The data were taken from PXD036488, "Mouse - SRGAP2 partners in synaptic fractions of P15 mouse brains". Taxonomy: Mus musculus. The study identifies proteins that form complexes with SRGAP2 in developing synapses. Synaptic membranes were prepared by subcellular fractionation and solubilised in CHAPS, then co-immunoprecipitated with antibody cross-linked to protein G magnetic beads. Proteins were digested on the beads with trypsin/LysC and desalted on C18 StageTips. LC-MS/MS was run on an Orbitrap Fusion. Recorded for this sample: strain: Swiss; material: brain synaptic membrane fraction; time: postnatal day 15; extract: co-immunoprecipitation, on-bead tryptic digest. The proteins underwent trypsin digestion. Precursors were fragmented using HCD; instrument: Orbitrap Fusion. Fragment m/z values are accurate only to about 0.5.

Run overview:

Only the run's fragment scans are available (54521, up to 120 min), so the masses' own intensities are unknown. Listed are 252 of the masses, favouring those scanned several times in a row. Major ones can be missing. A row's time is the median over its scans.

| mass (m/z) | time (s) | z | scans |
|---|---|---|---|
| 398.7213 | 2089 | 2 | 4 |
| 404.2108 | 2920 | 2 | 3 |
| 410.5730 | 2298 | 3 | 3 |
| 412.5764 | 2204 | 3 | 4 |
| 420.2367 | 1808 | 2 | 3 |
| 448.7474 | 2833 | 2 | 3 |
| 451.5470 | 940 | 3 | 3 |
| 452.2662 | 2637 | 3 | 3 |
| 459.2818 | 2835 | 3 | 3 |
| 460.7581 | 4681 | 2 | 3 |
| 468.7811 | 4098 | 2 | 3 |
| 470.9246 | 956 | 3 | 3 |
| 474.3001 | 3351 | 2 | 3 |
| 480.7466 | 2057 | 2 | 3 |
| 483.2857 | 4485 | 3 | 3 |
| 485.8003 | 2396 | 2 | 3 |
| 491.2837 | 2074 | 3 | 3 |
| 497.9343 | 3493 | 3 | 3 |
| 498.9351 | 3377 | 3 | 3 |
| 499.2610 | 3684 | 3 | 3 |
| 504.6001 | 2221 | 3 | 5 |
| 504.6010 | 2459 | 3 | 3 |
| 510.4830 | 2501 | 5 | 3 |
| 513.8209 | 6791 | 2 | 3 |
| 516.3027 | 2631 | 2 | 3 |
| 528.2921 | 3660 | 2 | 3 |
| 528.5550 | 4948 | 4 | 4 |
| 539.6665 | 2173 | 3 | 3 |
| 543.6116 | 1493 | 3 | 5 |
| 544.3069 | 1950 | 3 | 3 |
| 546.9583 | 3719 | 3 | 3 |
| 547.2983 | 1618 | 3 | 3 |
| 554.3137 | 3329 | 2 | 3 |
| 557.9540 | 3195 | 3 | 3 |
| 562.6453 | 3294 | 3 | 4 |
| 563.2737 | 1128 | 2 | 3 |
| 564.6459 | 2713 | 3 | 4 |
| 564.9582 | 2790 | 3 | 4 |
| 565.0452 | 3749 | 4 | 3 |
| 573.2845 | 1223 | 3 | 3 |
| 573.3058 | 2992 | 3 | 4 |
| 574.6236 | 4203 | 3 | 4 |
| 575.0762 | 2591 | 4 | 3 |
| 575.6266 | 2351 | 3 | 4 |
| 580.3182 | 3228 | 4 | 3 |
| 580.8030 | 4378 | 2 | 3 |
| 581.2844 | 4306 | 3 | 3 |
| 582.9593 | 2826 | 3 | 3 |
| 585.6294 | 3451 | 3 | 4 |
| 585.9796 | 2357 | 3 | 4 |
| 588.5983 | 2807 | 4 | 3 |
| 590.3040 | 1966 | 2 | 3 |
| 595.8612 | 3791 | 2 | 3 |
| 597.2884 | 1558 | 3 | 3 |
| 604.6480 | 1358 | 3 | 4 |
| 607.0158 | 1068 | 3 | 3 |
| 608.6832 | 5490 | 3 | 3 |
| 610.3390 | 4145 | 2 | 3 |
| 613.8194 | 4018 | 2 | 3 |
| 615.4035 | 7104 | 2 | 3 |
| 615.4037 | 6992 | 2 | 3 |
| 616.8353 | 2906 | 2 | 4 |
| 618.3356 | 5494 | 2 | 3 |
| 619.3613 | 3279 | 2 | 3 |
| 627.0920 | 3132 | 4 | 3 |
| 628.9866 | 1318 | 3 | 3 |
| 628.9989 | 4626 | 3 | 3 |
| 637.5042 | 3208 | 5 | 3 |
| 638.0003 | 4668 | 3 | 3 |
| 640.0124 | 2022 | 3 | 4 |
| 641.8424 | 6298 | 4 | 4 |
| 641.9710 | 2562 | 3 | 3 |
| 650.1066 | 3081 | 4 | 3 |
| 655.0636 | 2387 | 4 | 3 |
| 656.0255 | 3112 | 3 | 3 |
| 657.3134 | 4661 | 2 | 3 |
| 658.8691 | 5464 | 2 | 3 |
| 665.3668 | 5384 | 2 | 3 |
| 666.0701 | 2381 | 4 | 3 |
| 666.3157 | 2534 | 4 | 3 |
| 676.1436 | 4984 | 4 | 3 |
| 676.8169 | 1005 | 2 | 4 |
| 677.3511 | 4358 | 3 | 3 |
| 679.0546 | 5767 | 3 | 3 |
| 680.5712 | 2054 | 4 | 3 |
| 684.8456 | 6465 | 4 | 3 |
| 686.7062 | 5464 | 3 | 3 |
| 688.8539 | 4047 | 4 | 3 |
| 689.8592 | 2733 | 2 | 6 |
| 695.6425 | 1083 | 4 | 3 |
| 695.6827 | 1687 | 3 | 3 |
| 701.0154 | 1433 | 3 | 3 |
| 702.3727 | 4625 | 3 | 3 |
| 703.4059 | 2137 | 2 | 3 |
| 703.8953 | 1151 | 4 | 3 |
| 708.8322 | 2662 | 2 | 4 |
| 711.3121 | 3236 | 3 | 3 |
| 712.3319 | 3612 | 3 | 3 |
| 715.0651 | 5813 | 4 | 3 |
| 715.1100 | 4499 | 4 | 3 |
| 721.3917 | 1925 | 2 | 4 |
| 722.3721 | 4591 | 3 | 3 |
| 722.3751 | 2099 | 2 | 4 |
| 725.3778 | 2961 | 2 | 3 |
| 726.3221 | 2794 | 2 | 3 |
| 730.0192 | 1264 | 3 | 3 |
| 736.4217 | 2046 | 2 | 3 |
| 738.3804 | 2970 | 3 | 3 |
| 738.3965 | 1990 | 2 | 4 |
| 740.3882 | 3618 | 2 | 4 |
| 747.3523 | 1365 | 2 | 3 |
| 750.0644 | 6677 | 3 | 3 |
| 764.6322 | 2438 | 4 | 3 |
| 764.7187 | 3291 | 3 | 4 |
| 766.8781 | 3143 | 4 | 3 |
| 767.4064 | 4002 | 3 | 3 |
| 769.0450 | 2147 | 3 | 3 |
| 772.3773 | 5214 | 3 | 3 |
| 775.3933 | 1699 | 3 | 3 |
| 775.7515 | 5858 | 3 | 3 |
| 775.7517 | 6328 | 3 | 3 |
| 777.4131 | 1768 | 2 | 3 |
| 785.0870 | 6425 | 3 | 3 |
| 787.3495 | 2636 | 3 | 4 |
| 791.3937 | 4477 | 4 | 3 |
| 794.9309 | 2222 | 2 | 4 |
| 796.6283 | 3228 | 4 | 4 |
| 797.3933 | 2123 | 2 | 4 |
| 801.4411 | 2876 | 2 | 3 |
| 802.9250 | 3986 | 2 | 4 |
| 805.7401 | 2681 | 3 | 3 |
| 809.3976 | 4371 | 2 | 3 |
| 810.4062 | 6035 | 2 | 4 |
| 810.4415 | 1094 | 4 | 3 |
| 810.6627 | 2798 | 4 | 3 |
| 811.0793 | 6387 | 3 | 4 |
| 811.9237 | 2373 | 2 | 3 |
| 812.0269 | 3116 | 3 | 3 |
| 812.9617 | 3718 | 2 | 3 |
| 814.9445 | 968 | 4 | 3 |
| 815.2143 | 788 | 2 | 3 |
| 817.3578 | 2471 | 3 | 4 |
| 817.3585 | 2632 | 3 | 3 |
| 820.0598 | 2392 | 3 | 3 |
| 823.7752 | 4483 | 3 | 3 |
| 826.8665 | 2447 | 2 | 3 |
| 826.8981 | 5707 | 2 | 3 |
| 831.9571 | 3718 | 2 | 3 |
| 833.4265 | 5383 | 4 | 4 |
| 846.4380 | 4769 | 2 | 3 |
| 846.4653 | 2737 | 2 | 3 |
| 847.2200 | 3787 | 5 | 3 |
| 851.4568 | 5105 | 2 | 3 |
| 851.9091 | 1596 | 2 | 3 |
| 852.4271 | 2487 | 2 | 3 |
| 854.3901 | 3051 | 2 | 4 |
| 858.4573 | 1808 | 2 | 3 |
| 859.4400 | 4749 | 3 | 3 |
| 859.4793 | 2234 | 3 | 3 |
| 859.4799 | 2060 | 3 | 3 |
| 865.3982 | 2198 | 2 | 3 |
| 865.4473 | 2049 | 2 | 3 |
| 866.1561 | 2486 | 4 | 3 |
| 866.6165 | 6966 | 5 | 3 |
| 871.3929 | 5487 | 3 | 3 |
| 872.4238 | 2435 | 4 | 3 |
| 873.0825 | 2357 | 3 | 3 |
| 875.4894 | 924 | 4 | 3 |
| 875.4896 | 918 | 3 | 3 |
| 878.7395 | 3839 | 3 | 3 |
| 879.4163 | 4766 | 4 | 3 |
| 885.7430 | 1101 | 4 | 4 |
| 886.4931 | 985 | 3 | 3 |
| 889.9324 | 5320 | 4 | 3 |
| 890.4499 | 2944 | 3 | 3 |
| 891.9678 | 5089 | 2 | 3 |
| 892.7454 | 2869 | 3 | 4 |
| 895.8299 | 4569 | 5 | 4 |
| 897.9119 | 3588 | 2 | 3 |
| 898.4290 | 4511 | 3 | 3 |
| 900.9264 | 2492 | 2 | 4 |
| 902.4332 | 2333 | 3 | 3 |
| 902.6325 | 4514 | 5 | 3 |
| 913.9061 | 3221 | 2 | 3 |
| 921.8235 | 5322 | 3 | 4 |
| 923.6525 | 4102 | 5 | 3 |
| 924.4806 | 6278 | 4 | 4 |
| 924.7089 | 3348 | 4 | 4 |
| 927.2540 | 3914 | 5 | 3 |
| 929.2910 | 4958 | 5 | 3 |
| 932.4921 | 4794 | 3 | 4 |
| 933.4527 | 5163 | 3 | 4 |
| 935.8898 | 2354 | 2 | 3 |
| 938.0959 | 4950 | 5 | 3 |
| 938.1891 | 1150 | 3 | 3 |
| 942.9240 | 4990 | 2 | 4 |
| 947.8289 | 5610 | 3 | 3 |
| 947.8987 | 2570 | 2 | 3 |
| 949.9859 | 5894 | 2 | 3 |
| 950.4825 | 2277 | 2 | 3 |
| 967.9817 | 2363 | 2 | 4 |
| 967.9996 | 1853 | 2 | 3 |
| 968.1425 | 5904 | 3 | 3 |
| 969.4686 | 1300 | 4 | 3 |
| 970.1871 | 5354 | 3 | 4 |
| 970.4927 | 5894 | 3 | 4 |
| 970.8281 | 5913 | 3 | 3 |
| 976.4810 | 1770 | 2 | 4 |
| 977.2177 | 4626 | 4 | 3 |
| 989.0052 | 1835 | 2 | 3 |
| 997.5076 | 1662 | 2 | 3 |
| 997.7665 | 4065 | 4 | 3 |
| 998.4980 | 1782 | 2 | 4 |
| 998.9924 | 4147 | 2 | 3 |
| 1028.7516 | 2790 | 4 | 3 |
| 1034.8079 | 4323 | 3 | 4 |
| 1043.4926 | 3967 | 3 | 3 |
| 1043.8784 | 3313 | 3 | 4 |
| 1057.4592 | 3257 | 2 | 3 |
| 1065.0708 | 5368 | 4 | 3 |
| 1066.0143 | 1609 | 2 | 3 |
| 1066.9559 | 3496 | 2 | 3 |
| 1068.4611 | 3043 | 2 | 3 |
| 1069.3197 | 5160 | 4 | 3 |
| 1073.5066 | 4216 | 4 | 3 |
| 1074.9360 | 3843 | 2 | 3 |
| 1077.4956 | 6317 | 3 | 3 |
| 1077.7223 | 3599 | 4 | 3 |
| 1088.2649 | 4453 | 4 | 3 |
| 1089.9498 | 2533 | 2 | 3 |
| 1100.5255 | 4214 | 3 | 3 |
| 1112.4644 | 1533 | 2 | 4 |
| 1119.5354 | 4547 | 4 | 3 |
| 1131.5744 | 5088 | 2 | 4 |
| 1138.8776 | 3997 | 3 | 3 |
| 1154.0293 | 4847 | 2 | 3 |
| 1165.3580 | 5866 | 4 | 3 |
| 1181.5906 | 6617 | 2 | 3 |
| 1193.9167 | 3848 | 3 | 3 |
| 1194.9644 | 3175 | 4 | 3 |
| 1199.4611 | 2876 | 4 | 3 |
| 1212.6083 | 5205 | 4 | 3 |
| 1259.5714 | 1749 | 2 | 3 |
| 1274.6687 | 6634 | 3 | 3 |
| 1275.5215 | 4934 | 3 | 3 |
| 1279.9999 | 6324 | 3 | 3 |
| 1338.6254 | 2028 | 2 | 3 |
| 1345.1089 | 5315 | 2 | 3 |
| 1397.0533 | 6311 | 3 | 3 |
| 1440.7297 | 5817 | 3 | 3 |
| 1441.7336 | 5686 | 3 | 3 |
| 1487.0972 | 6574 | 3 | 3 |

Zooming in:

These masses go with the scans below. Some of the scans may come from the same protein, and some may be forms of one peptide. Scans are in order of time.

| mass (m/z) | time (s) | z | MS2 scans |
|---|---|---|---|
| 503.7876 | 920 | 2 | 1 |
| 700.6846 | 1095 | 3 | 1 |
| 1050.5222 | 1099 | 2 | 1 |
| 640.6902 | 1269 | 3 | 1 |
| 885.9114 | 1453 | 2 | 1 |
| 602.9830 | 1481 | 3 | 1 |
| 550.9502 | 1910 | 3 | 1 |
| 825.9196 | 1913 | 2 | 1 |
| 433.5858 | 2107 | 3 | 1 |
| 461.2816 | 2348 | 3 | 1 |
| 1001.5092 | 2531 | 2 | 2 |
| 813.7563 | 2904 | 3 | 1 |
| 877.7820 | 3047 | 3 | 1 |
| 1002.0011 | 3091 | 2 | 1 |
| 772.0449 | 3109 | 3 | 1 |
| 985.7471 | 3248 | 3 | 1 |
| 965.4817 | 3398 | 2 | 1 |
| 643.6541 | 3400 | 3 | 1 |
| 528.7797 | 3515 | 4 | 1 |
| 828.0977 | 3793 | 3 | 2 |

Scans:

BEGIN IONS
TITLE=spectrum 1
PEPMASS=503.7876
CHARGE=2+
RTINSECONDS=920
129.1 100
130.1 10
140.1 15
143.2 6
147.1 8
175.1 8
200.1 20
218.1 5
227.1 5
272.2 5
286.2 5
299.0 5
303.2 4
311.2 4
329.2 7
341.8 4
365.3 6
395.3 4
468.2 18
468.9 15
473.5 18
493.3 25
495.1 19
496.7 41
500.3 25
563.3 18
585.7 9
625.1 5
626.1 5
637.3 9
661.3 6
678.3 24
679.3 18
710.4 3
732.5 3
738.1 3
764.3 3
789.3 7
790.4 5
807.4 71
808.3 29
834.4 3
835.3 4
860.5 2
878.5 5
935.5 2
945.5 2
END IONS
Peak labels: y1-H2O at 129.1 | y6 at 807.4 | y6 isotope at 808.3 | y5 at 678.3 | b2 at 200.1 | parent-H2O^2 at 495.1 | y4 at 563.3 | y7^2 at 468.2 | y1 at 147.1 | b3 at 329.2 | y6-H2O at 789.3 | y5-NH3 at 661.3 | y2-NH3 at 286.2 | b3-H2O at 311.2 | y2 at 303.2 | b7 at 860.5 | y7 at 935.5
Peptide call: AKEDFLRK
Estimated probability: 0.99

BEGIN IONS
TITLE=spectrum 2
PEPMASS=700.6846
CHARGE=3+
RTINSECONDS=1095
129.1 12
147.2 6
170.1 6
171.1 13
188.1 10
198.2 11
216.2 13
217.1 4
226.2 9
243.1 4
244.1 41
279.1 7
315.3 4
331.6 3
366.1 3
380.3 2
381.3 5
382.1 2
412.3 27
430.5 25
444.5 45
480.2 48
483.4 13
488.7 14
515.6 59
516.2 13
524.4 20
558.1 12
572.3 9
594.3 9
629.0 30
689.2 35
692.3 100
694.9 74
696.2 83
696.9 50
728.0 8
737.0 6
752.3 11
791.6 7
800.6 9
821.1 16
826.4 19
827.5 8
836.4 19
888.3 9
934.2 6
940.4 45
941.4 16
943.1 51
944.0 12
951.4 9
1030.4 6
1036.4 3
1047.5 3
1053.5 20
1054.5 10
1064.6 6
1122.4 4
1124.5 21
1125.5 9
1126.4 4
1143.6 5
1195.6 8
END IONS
Peak labels: parent-H2O^3 at 694.9 | y18^2 at 943.1 | y9 at 940.4 | y2 at 244.1 | b12-H2O^2 or y18^3 at 629.0 | y4 at 412.3 | y11 at 1124.5 | y10 at 1053.5 | b10^2 at 524.4 | y8 at 826.4 | y16^2 at 821.1 | y9 isotope at 941.4 | b9^2 at 488.7 | y5 at 483.4 | b2 at 216.2 | y1-H2O at 129.1 | y15^2 at 752.3 | a2 at 188.1 | y10 isotope at 1054.5 | y11 isotope at 1125.5 | b15-H2O^2 at 800.6 | y6-NH3 at 594.3 | b8-NH3 at 888.3 | y2-H2O at 226.2 | y12 at 1195.6 | y8 isotope at 827.5 | y18-H2O^2 at 934.2 | b10-NH3 at 1030.4 | y1 at 147.2 | b11-NH3 at 1143.6 | y3 at 315.3 | b10 at 1047.5 | y10-NH3 at 1036.4
Peptide call: QSPFHGNHAAINQSQAPAPK
Estimated probability: 0.99

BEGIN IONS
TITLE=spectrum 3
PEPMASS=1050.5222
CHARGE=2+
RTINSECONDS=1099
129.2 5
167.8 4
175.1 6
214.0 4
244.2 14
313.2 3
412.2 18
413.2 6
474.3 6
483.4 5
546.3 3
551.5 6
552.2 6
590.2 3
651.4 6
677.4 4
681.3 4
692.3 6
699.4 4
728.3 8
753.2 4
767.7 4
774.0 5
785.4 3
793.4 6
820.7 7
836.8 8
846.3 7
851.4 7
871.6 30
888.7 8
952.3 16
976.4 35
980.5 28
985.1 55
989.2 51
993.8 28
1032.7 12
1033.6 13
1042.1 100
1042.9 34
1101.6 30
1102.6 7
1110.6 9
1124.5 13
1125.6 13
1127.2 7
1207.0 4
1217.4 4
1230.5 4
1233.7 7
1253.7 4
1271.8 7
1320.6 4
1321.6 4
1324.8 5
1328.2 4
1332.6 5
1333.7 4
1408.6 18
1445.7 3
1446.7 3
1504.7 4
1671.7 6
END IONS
Same neutral mass as scan 2, in a different charge state and at about the same time. The peaks in common include that scan's y2, y4, y5 and y11.
Peak labels: b9 at 976.4 | y4 at 412.2 | y2 at 244.2 | y11 at 1124.5 | b16-NH3 at 1671.7 | y4 isotope at 413.2 | y13 at 1332.6 | y5 at 483.4 | y1-H2O at 129.2 | y13 isotope at 1333.7 | y7-NH3 at 681.3 | y14 at 1446.7 | b3 at 313.2
Peptide call: QSPFHGNHAAINQSQAPAPK
Estimated probability: 0.90

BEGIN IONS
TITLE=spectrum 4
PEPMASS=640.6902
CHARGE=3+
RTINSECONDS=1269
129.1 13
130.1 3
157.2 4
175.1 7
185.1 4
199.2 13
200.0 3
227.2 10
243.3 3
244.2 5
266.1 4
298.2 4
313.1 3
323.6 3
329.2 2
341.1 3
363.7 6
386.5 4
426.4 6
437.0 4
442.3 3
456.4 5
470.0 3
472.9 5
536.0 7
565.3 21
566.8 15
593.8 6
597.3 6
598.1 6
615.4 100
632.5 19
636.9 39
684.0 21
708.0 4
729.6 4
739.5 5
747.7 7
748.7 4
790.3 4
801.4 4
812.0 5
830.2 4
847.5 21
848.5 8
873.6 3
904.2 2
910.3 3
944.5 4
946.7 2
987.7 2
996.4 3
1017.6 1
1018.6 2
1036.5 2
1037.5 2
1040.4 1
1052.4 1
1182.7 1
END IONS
Peak labels: y11^2 at 615.4 | y12^2 at 684.0 | y15^2 at 847.5 | y15^3 at 565.3 | y10^2 at 566.8 | a2 at 199.2 | b2 at 227.2 | y1 at 175.1 | y6^2 at 363.7 | b11^2 at 598.1 | b4 at 426.4 | y14^2 at 812.0 | y1-H2O at 157.2 | b3 at 298.2 | y4 at 442.3 | b16^2 at 873.6 | y8^2 at 470.0 | y3 at 329.2
Peptide call: LLAQQHPPPPDRQIPGR
Estimated probability: 0.99

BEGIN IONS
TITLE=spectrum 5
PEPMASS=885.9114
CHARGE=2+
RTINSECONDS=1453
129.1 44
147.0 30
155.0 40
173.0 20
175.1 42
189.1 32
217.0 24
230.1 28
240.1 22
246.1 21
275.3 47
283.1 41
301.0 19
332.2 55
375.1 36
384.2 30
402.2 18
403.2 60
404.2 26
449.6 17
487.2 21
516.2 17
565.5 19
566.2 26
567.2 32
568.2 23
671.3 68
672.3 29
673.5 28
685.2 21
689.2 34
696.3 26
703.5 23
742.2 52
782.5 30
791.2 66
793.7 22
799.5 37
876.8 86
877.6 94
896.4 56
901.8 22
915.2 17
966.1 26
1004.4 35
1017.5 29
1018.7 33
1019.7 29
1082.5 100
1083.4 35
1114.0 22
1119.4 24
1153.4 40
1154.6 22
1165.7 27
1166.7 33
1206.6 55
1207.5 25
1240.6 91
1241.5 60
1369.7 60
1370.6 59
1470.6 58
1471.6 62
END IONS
Peak labels: y8 at 1082.5 | y10 at 1240.6 | parent-H2O^2 at 876.8 | b7-H2O at 671.3 | y12 isotope at 1471.6 | y11 at 1369.7 | y10 isotope at 1241.5 | y11 isotope at 1370.6 | y12 at 1470.6 | y7 at 896.4 | y2 at 275.3 | y1-H2O at 129.1 | b3-H2O at 283.1 | y9 at 1153.4 | b2-H2O at 155.0 | y8 isotope at 1083.4 | b7 at 689.2 | y4 at 567.2 | y1 at 147.0 | b4-H2O at 384.2 | y5 at 696.3 | y9 isotope at 1154.6 | y11^2 at 685.2 | b2 at 173.0 | b3 at 301.0 | b4 at 402.2
Peptide call: ATQTESAWAEEYEKK
Estimated probability: 0.99

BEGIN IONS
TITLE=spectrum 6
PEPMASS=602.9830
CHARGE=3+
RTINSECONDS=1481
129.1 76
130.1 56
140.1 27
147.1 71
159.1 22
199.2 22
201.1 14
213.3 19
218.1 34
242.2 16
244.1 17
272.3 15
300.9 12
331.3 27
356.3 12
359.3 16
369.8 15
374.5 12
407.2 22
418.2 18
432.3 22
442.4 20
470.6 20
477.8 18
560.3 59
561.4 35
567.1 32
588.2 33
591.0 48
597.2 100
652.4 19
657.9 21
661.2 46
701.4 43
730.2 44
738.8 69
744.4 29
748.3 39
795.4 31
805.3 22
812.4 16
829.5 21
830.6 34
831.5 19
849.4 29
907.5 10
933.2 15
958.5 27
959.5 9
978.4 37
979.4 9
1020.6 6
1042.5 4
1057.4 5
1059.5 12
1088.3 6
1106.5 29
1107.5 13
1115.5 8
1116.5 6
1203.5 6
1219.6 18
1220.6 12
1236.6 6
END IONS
Peak labels: parent-H2O^3 at 597.2 | a1 or y1-H2O at 129.1 | y1 at 147.1 | b13^2 or y13^2 at 738.8 | b6 at 661.2 | y6 at 701.4 | b7 at 748.3 | b9 at 978.4 | b15^2 at 830.6 | y2 at 218.1 | y5 at 588.2 | b14^2 at 795.4 | b8 at 849.4 | b10 at 1106.5 | y3 or b6^2 at 331.3 | y8 at 958.5 | imm(W) at 159.1 | y7 at 829.5 | b11 at 1219.6 | b4 at 418.2 | b2 at 244.1 | y7-NH3 at 812.4 | b10 isotope at 1107.5 | y9 at 1059.5 | b11 isotope at 1220.6 | y8 isotope at 959.5 | b9 isotope at 979.4 | y11 at 1203.5 | b10-H2O at 1088.3 | y9-NH3 at 1042.5
Peptide call: RSSSWGSTEQLKEIAK
Estimated probability: 0.99

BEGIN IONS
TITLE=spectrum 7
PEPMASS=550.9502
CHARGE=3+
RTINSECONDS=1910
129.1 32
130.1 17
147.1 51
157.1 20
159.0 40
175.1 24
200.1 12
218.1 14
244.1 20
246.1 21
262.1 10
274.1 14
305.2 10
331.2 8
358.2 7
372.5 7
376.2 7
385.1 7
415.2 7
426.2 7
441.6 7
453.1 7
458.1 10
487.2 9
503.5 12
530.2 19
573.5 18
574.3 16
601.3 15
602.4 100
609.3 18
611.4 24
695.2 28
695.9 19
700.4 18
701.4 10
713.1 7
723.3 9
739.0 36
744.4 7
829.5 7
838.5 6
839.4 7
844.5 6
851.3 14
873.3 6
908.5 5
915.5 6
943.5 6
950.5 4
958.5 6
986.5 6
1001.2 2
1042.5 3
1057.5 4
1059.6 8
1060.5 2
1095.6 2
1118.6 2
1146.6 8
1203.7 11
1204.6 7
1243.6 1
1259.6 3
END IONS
Relative to scan 6, this peptide measures about 156.10 Da lighter. The peaks in common include that scan's y2, y7, y8, y9 and y11. Moved by the same mass: scan 6's b4 to 262.1 (b3 here), b10 to 950.5 (b9 here).
Peak labels: y11^2 at 602.4 | y1 or a2 at 147.1 | imm(W) at 159.0 | y13^2 at 739.0 | y1-H2O at 129.1 | y12^2 at 695.2 | b2 at 175.1 | b3-H2O at 244.1 | b2-H2O at 157.1 | y9^2 at 530.2 | y2 at 218.1 | y2-H2O at 200.1 | y11 at 1203.7 | b3 at 262.1 | b5-H2O or y13-H2O^3 at 487.2 | y10 at 1146.6 | y9 at 1059.6 | y3 at 331.2 | y7^2 at 415.2 | y11 isotope at 1204.6 | y7 at 829.5 | y8 at 958.5 | b9 at 950.5 | y9 isotope at 1060.5
Peptide call: SSSWGSTEQLKEIAK
Estimated probability: 0.99

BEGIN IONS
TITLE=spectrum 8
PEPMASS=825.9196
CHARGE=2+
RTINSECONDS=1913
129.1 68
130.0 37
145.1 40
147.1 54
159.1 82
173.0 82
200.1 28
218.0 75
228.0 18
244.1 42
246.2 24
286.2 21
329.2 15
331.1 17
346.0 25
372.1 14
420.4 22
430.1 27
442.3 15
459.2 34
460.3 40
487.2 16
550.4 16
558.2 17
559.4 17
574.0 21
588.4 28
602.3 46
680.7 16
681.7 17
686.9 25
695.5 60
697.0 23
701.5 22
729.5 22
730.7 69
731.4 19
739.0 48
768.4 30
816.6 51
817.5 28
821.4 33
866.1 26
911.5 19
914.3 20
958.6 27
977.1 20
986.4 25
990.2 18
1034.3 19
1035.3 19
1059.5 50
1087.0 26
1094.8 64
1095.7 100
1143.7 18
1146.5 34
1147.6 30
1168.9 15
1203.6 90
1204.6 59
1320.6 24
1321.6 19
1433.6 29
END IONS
Same neutral mass as scan 7, at another charge and at about the same time. Recurring here: that scan's y3, y8, y9, y10, y11, y11^2, y12^2 and y13^2.
Peak labels: y11 at 1203.6 | imm(W) at 159.1 | y2 at 218.0 | y1-H2O at 129.1 | y12^2 at 695.5 | y11 isotope at 1204.6 | y1 at 147.1 | parent-H2O^2 at 816.6 | y9 at 1059.5 | y13^2 at 739.0 | y11^2 at 602.3 | b3-H2O at 244.1 | y4 at 460.3 | y10 at 1146.5 | y10 isotope at 1147.6 | b13 at 1433.6 | y5 at 588.4 | y2-H2O at 200.1 | b4-H2O at 430.1 | y8 at 958.6 | b12 at 1320.6 | y6 at 701.5 | y10^2 at 574.0 | b12 isotope at 1321.6 | y3 at 331.1 | b5-H2O at 487.2
Peptide call: SSSWGSTEQLKEIAK
Estimated probability: 0.99

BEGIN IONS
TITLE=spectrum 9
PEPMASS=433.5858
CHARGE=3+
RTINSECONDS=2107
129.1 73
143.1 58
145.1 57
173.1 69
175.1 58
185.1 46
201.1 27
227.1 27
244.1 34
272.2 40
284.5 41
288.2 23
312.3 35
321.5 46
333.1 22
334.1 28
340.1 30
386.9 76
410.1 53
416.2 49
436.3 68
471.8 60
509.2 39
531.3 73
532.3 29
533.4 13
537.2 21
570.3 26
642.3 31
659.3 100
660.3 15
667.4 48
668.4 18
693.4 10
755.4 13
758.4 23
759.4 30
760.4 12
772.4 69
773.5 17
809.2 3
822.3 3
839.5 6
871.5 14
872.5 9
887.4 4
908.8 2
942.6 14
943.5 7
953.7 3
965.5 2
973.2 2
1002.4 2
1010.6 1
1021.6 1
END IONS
Peak labels: y5 at 659.3 | y6^2 at 386.9 | y4 at 531.3 | y6 at 772.4 | y7^2 at 436.3 | y8^2 at 471.8 | y1 at 175.1 | b4-H2O at 410.1 | y3 at 416.2 | b2 at 244.1 | b3-NH3 at 340.1 | y4 isotope at 532.3 | b2-NH3 at 227.1 | y2 at 288.2 | y6 isotope at 773.5 | y5 isotope at 660.3 | y8 at 942.6 | y7 at 871.5 | y7 isotope at 872.5 | y8 isotope at 943.5
Peptide call: QDLAVLQDKLR
Estimated probability: 0.99

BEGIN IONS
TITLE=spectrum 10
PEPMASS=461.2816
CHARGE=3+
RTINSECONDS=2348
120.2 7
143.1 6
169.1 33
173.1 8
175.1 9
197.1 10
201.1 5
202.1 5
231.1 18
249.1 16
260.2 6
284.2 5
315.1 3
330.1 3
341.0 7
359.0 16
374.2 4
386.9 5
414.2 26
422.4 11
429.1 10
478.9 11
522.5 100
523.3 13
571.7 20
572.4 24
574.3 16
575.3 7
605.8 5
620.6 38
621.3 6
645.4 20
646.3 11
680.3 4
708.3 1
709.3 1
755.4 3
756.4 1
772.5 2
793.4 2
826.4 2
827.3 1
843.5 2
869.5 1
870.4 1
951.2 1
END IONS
Peak labels: y10^2 at 522.5 | y12^2 at 620.6 | y12^3 at 414.2 | y11^2 at 571.7 | y8^2 at 422.4 | y9^2 at 478.9 | y1 at 175.1 | b2 at 143.1 | y7^2 at 386.9 | y7-NH3 at 755.4 | y8-NH3 at 826.4 | y7 at 772.5 | y8 at 843.5 | y8-NH3 isotope at 827.3 | y7-NH3 isotope at 756.4
Peptide call: AAPVSLAGLATVRR
Estimated probability: 0.99

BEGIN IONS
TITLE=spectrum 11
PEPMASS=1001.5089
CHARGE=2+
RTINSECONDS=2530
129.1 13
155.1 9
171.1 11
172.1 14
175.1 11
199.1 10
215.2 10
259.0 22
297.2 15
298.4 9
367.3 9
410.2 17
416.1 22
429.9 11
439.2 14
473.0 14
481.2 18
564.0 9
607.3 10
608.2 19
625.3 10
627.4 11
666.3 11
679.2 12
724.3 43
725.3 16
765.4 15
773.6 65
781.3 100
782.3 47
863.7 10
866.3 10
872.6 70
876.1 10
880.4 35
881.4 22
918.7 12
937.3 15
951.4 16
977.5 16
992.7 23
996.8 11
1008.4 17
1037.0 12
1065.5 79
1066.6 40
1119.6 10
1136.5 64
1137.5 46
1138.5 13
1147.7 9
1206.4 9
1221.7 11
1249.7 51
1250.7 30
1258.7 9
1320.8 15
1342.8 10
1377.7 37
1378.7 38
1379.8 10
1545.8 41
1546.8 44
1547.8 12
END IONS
Peak labels: y9 at 781.3 | y13 at 1065.5 | y21^2 at 872.6 | y19^2 at 773.6 | y14 at 1136.5 | y15 at 1249.7 | y9 isotope at 782.3 | y14 isotope at 1137.5 | y19 isotope at 1546.8 | y8 at 724.3 | y19 at 1545.8 | y13 isotope at 1066.6 | y17 isotope at 1378.7 | y17 at 1377.7 | y10 at 880.4 | y15 isotope at 1250.7 | parent-H2O^2 at 992.7 | y4 at 416.1 | y10 isotope at 881.4 | b3 at 259.0 | b7-NH3 at 608.2 | y12 at 1008.4 | y11 at 951.4 | y16 at 1320.8 | b2 at 172.1 | b5-H2O at 439.2 | y7 at 627.4 | b15 at 1221.7 | y1 at 175.1 | b7-H2O at 607.3 | b10 at 866.3 | b7 or y15^2 at 625.3 | y14-NH3 at 1119.6 | b2-NH3 at 155.1
Peptide call: NGSPTPAGALAGGAVGPPGGPGSR
Estimated probability: 0.99

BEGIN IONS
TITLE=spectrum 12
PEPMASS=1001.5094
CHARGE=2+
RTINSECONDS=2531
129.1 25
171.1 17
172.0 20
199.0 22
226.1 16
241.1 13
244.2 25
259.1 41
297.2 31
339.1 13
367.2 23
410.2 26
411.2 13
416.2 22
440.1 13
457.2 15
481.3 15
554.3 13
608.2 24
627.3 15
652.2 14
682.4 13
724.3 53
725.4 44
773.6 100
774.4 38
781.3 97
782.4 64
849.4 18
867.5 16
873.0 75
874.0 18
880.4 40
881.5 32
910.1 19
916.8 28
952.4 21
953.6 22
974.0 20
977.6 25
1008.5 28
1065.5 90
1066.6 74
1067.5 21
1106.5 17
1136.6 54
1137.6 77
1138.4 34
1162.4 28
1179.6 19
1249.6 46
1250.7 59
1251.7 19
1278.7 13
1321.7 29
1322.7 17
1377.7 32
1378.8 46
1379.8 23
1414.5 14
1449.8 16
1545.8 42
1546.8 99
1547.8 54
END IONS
Same precursor as scan 11 and at about the same time. The peaks in common include scan 11's y10, y12, y13, y14, y15, y17, y19 and y19^2.
Peak labels: y19^2 at 773.6 | y9 at 781.3 | y13 at 1065.5 | y13 isotope at 1066.6 | y9 isotope at 782.4 | y14 at 1136.6 | y8 at 724.3 | y15 at 1249.6 | y19 at 1545.8 | b3 at 259.1 | y10 at 880.4 | y17 at 1377.7 | y12 at 1008.5 | y2-H2O at 244.2 | b7-NH3 at 608.2 | y4 at 416.2 | b2 at 172.0 | b10-NH3 at 849.4 | y7 at 627.3 | b5 at 457.2 | b5-NH3 at 440.1 | b6 at 554.3 | b4-NH3 at 339.1 | b3-H2O at 241.1 | b16 at 1278.7 | b8 at 682.4
Peptide call: NGSPTPAGALAGGAVGPPGGPGSR
Estimated probability: 0.99

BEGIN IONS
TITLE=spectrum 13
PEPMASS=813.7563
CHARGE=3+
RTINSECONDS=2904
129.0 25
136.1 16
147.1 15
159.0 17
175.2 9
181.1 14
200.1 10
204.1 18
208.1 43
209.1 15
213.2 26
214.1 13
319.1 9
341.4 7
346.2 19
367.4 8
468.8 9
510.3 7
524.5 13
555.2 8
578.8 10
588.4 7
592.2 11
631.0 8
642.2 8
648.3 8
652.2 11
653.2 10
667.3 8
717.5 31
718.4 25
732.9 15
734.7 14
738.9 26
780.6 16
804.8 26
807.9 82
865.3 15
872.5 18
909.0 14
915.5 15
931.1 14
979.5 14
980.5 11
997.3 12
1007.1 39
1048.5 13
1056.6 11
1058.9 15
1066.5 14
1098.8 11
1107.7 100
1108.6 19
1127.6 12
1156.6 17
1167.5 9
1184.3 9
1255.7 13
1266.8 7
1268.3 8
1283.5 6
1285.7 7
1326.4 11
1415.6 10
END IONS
Peak labels: y22^2 at 1107.7 | parent-H2O^3 at 807.9 | b2-H2O at 208.1 | y22^3 at 738.9 | y1-H2O at 129.0 | y4 at 346.2 | y2 at 204.1 | b8-NH3 at 872.5 | y23^2 at 1156.6 | y1 at 147.1 | y9 at 865.3 | b18-H2O^2 at 915.5 | y21^2 at 1058.9 | y10 at 979.5 | y11 at 1066.5 | b12-NH3 at 1255.7 | y11-H2O at 1048.5 | b11-NH3 at 1127.6 | y6 at 592.2 | y10 isotope at 980.5 | b10-NH3 at 1056.6 | y12 at 1167.5 | y13^2 at 648.3
Peptide call: QPPPSIRLPSAQTSNGTDFVAAGK
Estimated probability: 0.99

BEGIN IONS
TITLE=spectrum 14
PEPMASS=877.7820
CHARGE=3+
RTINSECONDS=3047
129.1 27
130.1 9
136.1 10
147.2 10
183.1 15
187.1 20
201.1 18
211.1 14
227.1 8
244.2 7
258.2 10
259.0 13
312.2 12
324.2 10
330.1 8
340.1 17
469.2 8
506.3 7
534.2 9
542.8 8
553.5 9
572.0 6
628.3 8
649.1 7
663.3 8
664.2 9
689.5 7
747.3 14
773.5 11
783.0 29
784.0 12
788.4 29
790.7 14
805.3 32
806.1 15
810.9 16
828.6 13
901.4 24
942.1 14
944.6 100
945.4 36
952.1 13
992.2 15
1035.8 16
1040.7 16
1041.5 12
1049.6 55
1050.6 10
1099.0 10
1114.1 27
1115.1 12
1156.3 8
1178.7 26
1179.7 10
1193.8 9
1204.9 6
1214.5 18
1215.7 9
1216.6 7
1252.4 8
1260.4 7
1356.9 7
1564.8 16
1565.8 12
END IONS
Peak labels: b19^2 at 944.6 | b21^2 at 1049.6 | b8 at 788.4 | b16^2 at 783.0 | b22^2 at 1114.1 | b23^2 at 1178.7 | b9 at 901.4 | b2 at 187.1 | b21-H2O^2 at 1040.7 | b16 at 1564.8 | b15^2 at 747.3 | b16 isotope at 1565.8 | y3-H2O at 258.2 | y5 at 534.2 | b7 at 689.5 | b14 at 1356.9 | b24-H2O^2 at 1204.9
Peptide call: VSRGTSTVLPSASLHAPPEPIEEAEG
Estimated probability: 0.99

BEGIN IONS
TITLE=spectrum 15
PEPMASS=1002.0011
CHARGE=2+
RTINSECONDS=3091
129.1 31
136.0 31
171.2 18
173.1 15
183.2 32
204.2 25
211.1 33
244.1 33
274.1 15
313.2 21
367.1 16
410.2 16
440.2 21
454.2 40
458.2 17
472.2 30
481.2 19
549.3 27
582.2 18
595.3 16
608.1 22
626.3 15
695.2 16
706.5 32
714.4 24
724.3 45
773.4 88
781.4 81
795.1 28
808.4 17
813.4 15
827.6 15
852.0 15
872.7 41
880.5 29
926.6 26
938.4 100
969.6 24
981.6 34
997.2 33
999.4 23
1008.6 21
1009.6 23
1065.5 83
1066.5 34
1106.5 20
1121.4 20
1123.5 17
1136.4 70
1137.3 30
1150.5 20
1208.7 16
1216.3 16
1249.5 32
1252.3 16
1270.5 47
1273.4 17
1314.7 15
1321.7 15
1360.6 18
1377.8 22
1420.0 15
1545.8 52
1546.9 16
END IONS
Against scan 12, this peptide measures about 0.98 Da heavier. Recurring here: that scan's y10, y12, y13, y14, y15, y17, y19 and y19^2.
Peak labels: b11 at 938.4 | y19^2 at 773.4 | y13 at 1065.5 | y9 at 781.4 | y14 at 1136.4 | y19 at 1545.8 | y8 at 724.3 | y21^2 at 872.7 | y13 isotope at 1066.5 | y15 at 1249.5 | y14 isotope at 1137.3 | y10 at 880.5 | y17 at 1377.8 | b7-H2O at 608.1 | b5-H2O at 440.2 | y12 at 1008.6 | b14-NH3 at 1106.5 | y17-NH3 at 1360.6 | b14 at 1123.5 | b5 at 458.2 | y19 isotope at 1546.9 | b2 at 173.1 | b7 at 626.3
Peptide call: N[Deamidated]GSPTPAGALAGGAVGPPGGPGSR
Estimated probability: 0.90

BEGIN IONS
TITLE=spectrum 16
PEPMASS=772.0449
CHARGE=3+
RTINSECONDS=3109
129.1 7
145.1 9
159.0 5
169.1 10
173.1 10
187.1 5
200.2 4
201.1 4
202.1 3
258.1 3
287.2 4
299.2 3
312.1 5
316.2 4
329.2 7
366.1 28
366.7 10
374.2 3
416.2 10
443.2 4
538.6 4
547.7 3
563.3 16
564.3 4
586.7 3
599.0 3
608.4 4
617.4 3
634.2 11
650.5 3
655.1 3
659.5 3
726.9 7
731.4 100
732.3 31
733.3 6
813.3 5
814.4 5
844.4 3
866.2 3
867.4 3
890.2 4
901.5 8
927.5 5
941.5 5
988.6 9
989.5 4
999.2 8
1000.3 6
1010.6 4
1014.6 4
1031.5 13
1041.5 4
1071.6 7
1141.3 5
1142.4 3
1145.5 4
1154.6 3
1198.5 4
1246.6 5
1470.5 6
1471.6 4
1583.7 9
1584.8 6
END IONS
Peak labels: y7 at 731.4 | y7 isotope at 732.3 | y7^2 at 366.1 | y5 at 563.3 | y6 at 634.2 | y4 at 416.2 | b2 at 173.1 | a2 at 145.1 | y10 at 988.6 | b16 at 1583.7 | y9 at 901.5 | b15-H2O^2 at 726.9 | y3 at 329.2 | y21^2 at 1071.6 | b16 isotope at 1584.8 | b15 at 1470.5 | b9 at 941.5 | y3-NH3 at 312.1 | y18^2 at 927.5 | b3 at 287.2 | b5-H2O at 443.2 | y10 isotope at 989.5 | b12 at 1198.5 | y5 isotope at 564.3 | y20^2 at 1014.6 | b15 isotope at 1471.6 | y8 at 844.4 | b18-H2O^2 at 867.4 | b4 at 374.2
Peptide call: TANSSPVHFAEGQSGLPAFSPGR
Estimated probability: 0.99

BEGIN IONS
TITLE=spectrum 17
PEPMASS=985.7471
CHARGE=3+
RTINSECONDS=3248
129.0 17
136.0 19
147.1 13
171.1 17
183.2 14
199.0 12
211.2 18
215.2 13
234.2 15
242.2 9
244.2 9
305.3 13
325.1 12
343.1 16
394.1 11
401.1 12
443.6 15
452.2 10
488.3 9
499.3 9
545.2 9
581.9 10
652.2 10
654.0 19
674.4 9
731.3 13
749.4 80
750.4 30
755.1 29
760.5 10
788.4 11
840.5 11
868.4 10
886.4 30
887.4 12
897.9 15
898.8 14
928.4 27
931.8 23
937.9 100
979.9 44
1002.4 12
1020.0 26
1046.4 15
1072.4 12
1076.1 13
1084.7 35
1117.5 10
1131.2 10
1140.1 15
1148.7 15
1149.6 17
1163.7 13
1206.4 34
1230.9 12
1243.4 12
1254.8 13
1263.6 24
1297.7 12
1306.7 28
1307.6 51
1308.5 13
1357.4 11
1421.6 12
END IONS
Peak labels: y25^3 at 937.9 | y7 at 749.4 | parent-H2O^3 at 979.9 | y19^2 at 1084.7 | y21^2 at 1206.4 | y8 at 886.4 | y7 isotope at 750.4 | y12 at 1306.7 | y18^2 at 1020.0 | y22^2 at 1263.6 | imm(Y) at 136.0 | y12^2 at 654.0 | y1-H2O at 129.0 | b4 at 343.1 | y2 at 234.2 | y16^2 at 897.9 | b10 at 1046.4 | y20-H2O^2 at 1140.1 | y1 at 147.1 | y3 at 305.3 | y13 at 1421.6 | b4-H2O at 325.1 | y8 isotope at 887.4 | b8 at 788.4 | y15^2 at 840.5 | y24^2 at 1357.4 | y4 at 452.2 | y8-H2O at 868.4 | y10^2 at 581.9 | b3 at 242.2 | b6 at 545.2
Peptide call: SGPTSDNEEEDDEEDGSYLHPSLFASK
Estimated probability: 0.99

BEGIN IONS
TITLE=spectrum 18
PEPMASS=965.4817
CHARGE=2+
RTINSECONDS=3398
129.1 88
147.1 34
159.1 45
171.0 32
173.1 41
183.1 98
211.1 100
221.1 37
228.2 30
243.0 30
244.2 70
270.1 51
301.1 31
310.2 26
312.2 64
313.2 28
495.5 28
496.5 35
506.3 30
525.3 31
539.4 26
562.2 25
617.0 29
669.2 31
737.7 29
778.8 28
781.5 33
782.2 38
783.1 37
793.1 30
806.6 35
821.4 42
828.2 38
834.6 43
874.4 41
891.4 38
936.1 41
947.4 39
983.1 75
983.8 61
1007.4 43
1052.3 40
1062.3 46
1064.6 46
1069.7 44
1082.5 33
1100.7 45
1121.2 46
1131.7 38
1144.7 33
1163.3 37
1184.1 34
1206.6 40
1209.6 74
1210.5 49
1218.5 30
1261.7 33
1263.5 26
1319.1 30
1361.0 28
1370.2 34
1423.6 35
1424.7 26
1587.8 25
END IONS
Peak labels: y1-H2O at 129.1 | y11 at 1209.6 | y2 or b2 at 244.2 | y11 isotope at 1210.5 | y9 at 947.4 | y13 at 1423.6 | y1 at 147.1 | b4 at 506.3 | b11-H2O at 1263.5 | y13 isotope at 1424.7
Peptide call: KDVYTIFDAEVESTSPK as its M+1 isotope
Estimated probability: 0.65

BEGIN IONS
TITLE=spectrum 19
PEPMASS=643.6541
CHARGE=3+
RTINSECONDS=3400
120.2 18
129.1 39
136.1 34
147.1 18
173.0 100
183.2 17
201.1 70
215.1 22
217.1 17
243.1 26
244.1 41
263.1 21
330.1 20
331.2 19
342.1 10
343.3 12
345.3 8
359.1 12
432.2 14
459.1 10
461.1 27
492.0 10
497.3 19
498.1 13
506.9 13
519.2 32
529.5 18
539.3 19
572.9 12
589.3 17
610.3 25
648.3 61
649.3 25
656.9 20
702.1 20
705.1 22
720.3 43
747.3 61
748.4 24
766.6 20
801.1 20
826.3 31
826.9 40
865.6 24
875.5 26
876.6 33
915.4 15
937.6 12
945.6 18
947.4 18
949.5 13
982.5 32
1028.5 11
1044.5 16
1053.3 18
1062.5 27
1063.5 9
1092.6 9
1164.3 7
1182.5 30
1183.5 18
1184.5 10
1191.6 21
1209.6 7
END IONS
Peak labels: y7 at 747.3 | y6 at 648.3 | b6 at 720.3 | y2 or b2 at 244.1 | y1-H2O at 129.1 | imm(Y) at 136.1 | y5 at 519.2 | b8 at 982.5 | b10 at 1182.5 | y10 at 1062.5 | y6 isotope at 649.3 | y7 isotope at 748.4 | b10 isotope at 1183.5 | b9 at 1053.3 | y1 at 147.1 | y9 at 947.4 | b5-H2O at 589.3 | y10-H2O at 1044.5 | y4 at 432.2 | b3 at 343.3 | b8^2 at 492.0 | y10 isotope at 1063.5 | y11 at 1209.6
Peptide call: KDVYTIFDAEVESTSPK
Estimated probability: 0.99

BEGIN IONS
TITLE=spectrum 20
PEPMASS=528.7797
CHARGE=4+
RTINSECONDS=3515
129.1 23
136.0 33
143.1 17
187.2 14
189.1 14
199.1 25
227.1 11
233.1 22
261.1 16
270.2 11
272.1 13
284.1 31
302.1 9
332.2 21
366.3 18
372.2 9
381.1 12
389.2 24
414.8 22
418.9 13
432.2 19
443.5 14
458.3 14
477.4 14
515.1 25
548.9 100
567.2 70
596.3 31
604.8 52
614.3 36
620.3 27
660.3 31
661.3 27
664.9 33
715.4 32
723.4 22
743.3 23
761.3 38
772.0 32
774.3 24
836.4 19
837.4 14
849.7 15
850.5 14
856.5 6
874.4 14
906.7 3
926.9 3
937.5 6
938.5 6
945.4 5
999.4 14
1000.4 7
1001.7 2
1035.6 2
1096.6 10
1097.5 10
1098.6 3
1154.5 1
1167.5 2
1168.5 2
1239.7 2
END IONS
Peak labels: y9^2 at 548.9 | b7 at 761.3 | b17^3 at 614.3 | imm(Y) at 136.0 | b6 at 660.3 | a1 at 129.1 | b7-H2O at 743.3 | y6 at 723.4 | y7 at 836.4 | b4 at 432.2 | y9^3 at 366.3 | b8 at 874.4 | y8 at 999.4 | y3 at 458.3 | y2 at 272.1 | y7^2 at 418.9 | b7^2 at 381.1 | y9 at 1096.6 | y8 isotope at 1000.4 | b8-H2O at 856.5 | b9 at 945.4 | y10 at 1167.5
Peptide call: RTSSLDTLAAPYLAGHWPR
Estimated probability: 0.99

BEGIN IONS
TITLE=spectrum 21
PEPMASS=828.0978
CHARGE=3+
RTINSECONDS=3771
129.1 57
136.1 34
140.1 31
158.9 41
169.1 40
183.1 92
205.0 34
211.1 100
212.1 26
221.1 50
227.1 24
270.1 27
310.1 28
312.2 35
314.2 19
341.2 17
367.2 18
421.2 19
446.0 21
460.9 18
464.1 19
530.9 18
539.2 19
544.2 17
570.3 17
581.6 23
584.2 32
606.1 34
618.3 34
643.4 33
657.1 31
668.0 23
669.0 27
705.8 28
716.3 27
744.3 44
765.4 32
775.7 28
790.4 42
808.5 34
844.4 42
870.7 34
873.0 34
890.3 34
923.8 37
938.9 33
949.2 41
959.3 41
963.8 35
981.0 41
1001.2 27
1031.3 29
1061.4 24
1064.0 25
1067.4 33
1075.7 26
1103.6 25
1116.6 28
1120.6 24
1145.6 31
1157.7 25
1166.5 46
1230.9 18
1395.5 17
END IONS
Peak labels: nothing assigned
Peptide call: unidentified

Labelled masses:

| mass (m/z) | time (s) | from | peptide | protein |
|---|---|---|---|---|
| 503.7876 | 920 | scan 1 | AKEDFLRK | Prkacb |
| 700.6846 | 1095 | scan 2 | QSPFHGNHAAINQSQAPAPK | Fam117b |
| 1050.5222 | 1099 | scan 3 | QSPFHGNHAAINQSQAPAPK | Fam117b |
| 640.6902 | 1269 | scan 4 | LLAQQHPPPPDRQIPGR | Prrc2c |
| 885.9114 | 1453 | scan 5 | ATQTESAWAEEYEKK | Fam117b |
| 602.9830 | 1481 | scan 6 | RSSSWGSTEQLKEIAK | Fam117b |
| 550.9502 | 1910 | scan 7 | SSSWGSTEQLKEIAK | Fam117b |
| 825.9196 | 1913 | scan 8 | SSSWGSTEQLKEIAK | Fam117b |
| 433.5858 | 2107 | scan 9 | QDLAVLQDKLR | a variant or close relative of Dab2ip |
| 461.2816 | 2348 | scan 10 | AAPVSLAGLATVRR | Dab2ip |
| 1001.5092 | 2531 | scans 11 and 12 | NGSPTPAGALAGGAVGPPGGPGSR | Fam117b |
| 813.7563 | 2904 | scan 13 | QPPPSIRLPSAQTSNGTDFVAAGK | Prrc2c |
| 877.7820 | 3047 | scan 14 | VSRGTSTVLPSASLHAPPEPIEEAEG | Fam117b |
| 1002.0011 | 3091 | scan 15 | N[Deamidated]GSPTPAGALAGGAVGPPGGPGSR | Fam117b |
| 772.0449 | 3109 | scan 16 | TANSSPVHFAEGQSGLPAFSPGR | Cacna1b |
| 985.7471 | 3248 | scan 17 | SGPTSDNEEEDDEEDGSYLHPSLFASK | Sfswap |
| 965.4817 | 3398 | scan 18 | KDVYTIFDAEVESTSPK as its M+1 isotope (uncertain) | Exoc6b, if the peptide is right |
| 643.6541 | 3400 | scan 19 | KDVYTIFDAEVESTSPK | Exoc6b |
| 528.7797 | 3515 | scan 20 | RTSSLDTLAAPYLAGHWPR | Fam117b |
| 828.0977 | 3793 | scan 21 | unknown | - |

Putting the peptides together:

- Scans 2, 3, 5, 6, 7, 8, 11, 12, 14, 15 and 20: 7 peptides of Protein FAM117B (Fam117b, Q3U3E2). These scans cover residues 8-31, 213-231, 245-259, 265-280, 301-320 and 559-584 of its 584 residues.
- Scans 4 and 13: 2 peptides of Protein PRRC2C (Prrc2c, Q3TLH4). These scans cover residues 413-429 and 1905-1928 of its 2846 residues.
- Scans 9 and 10: 2 peptides of Disabled homolog 2-interacting protein (Dab2ip, Q3UHC7) or of its close relatives.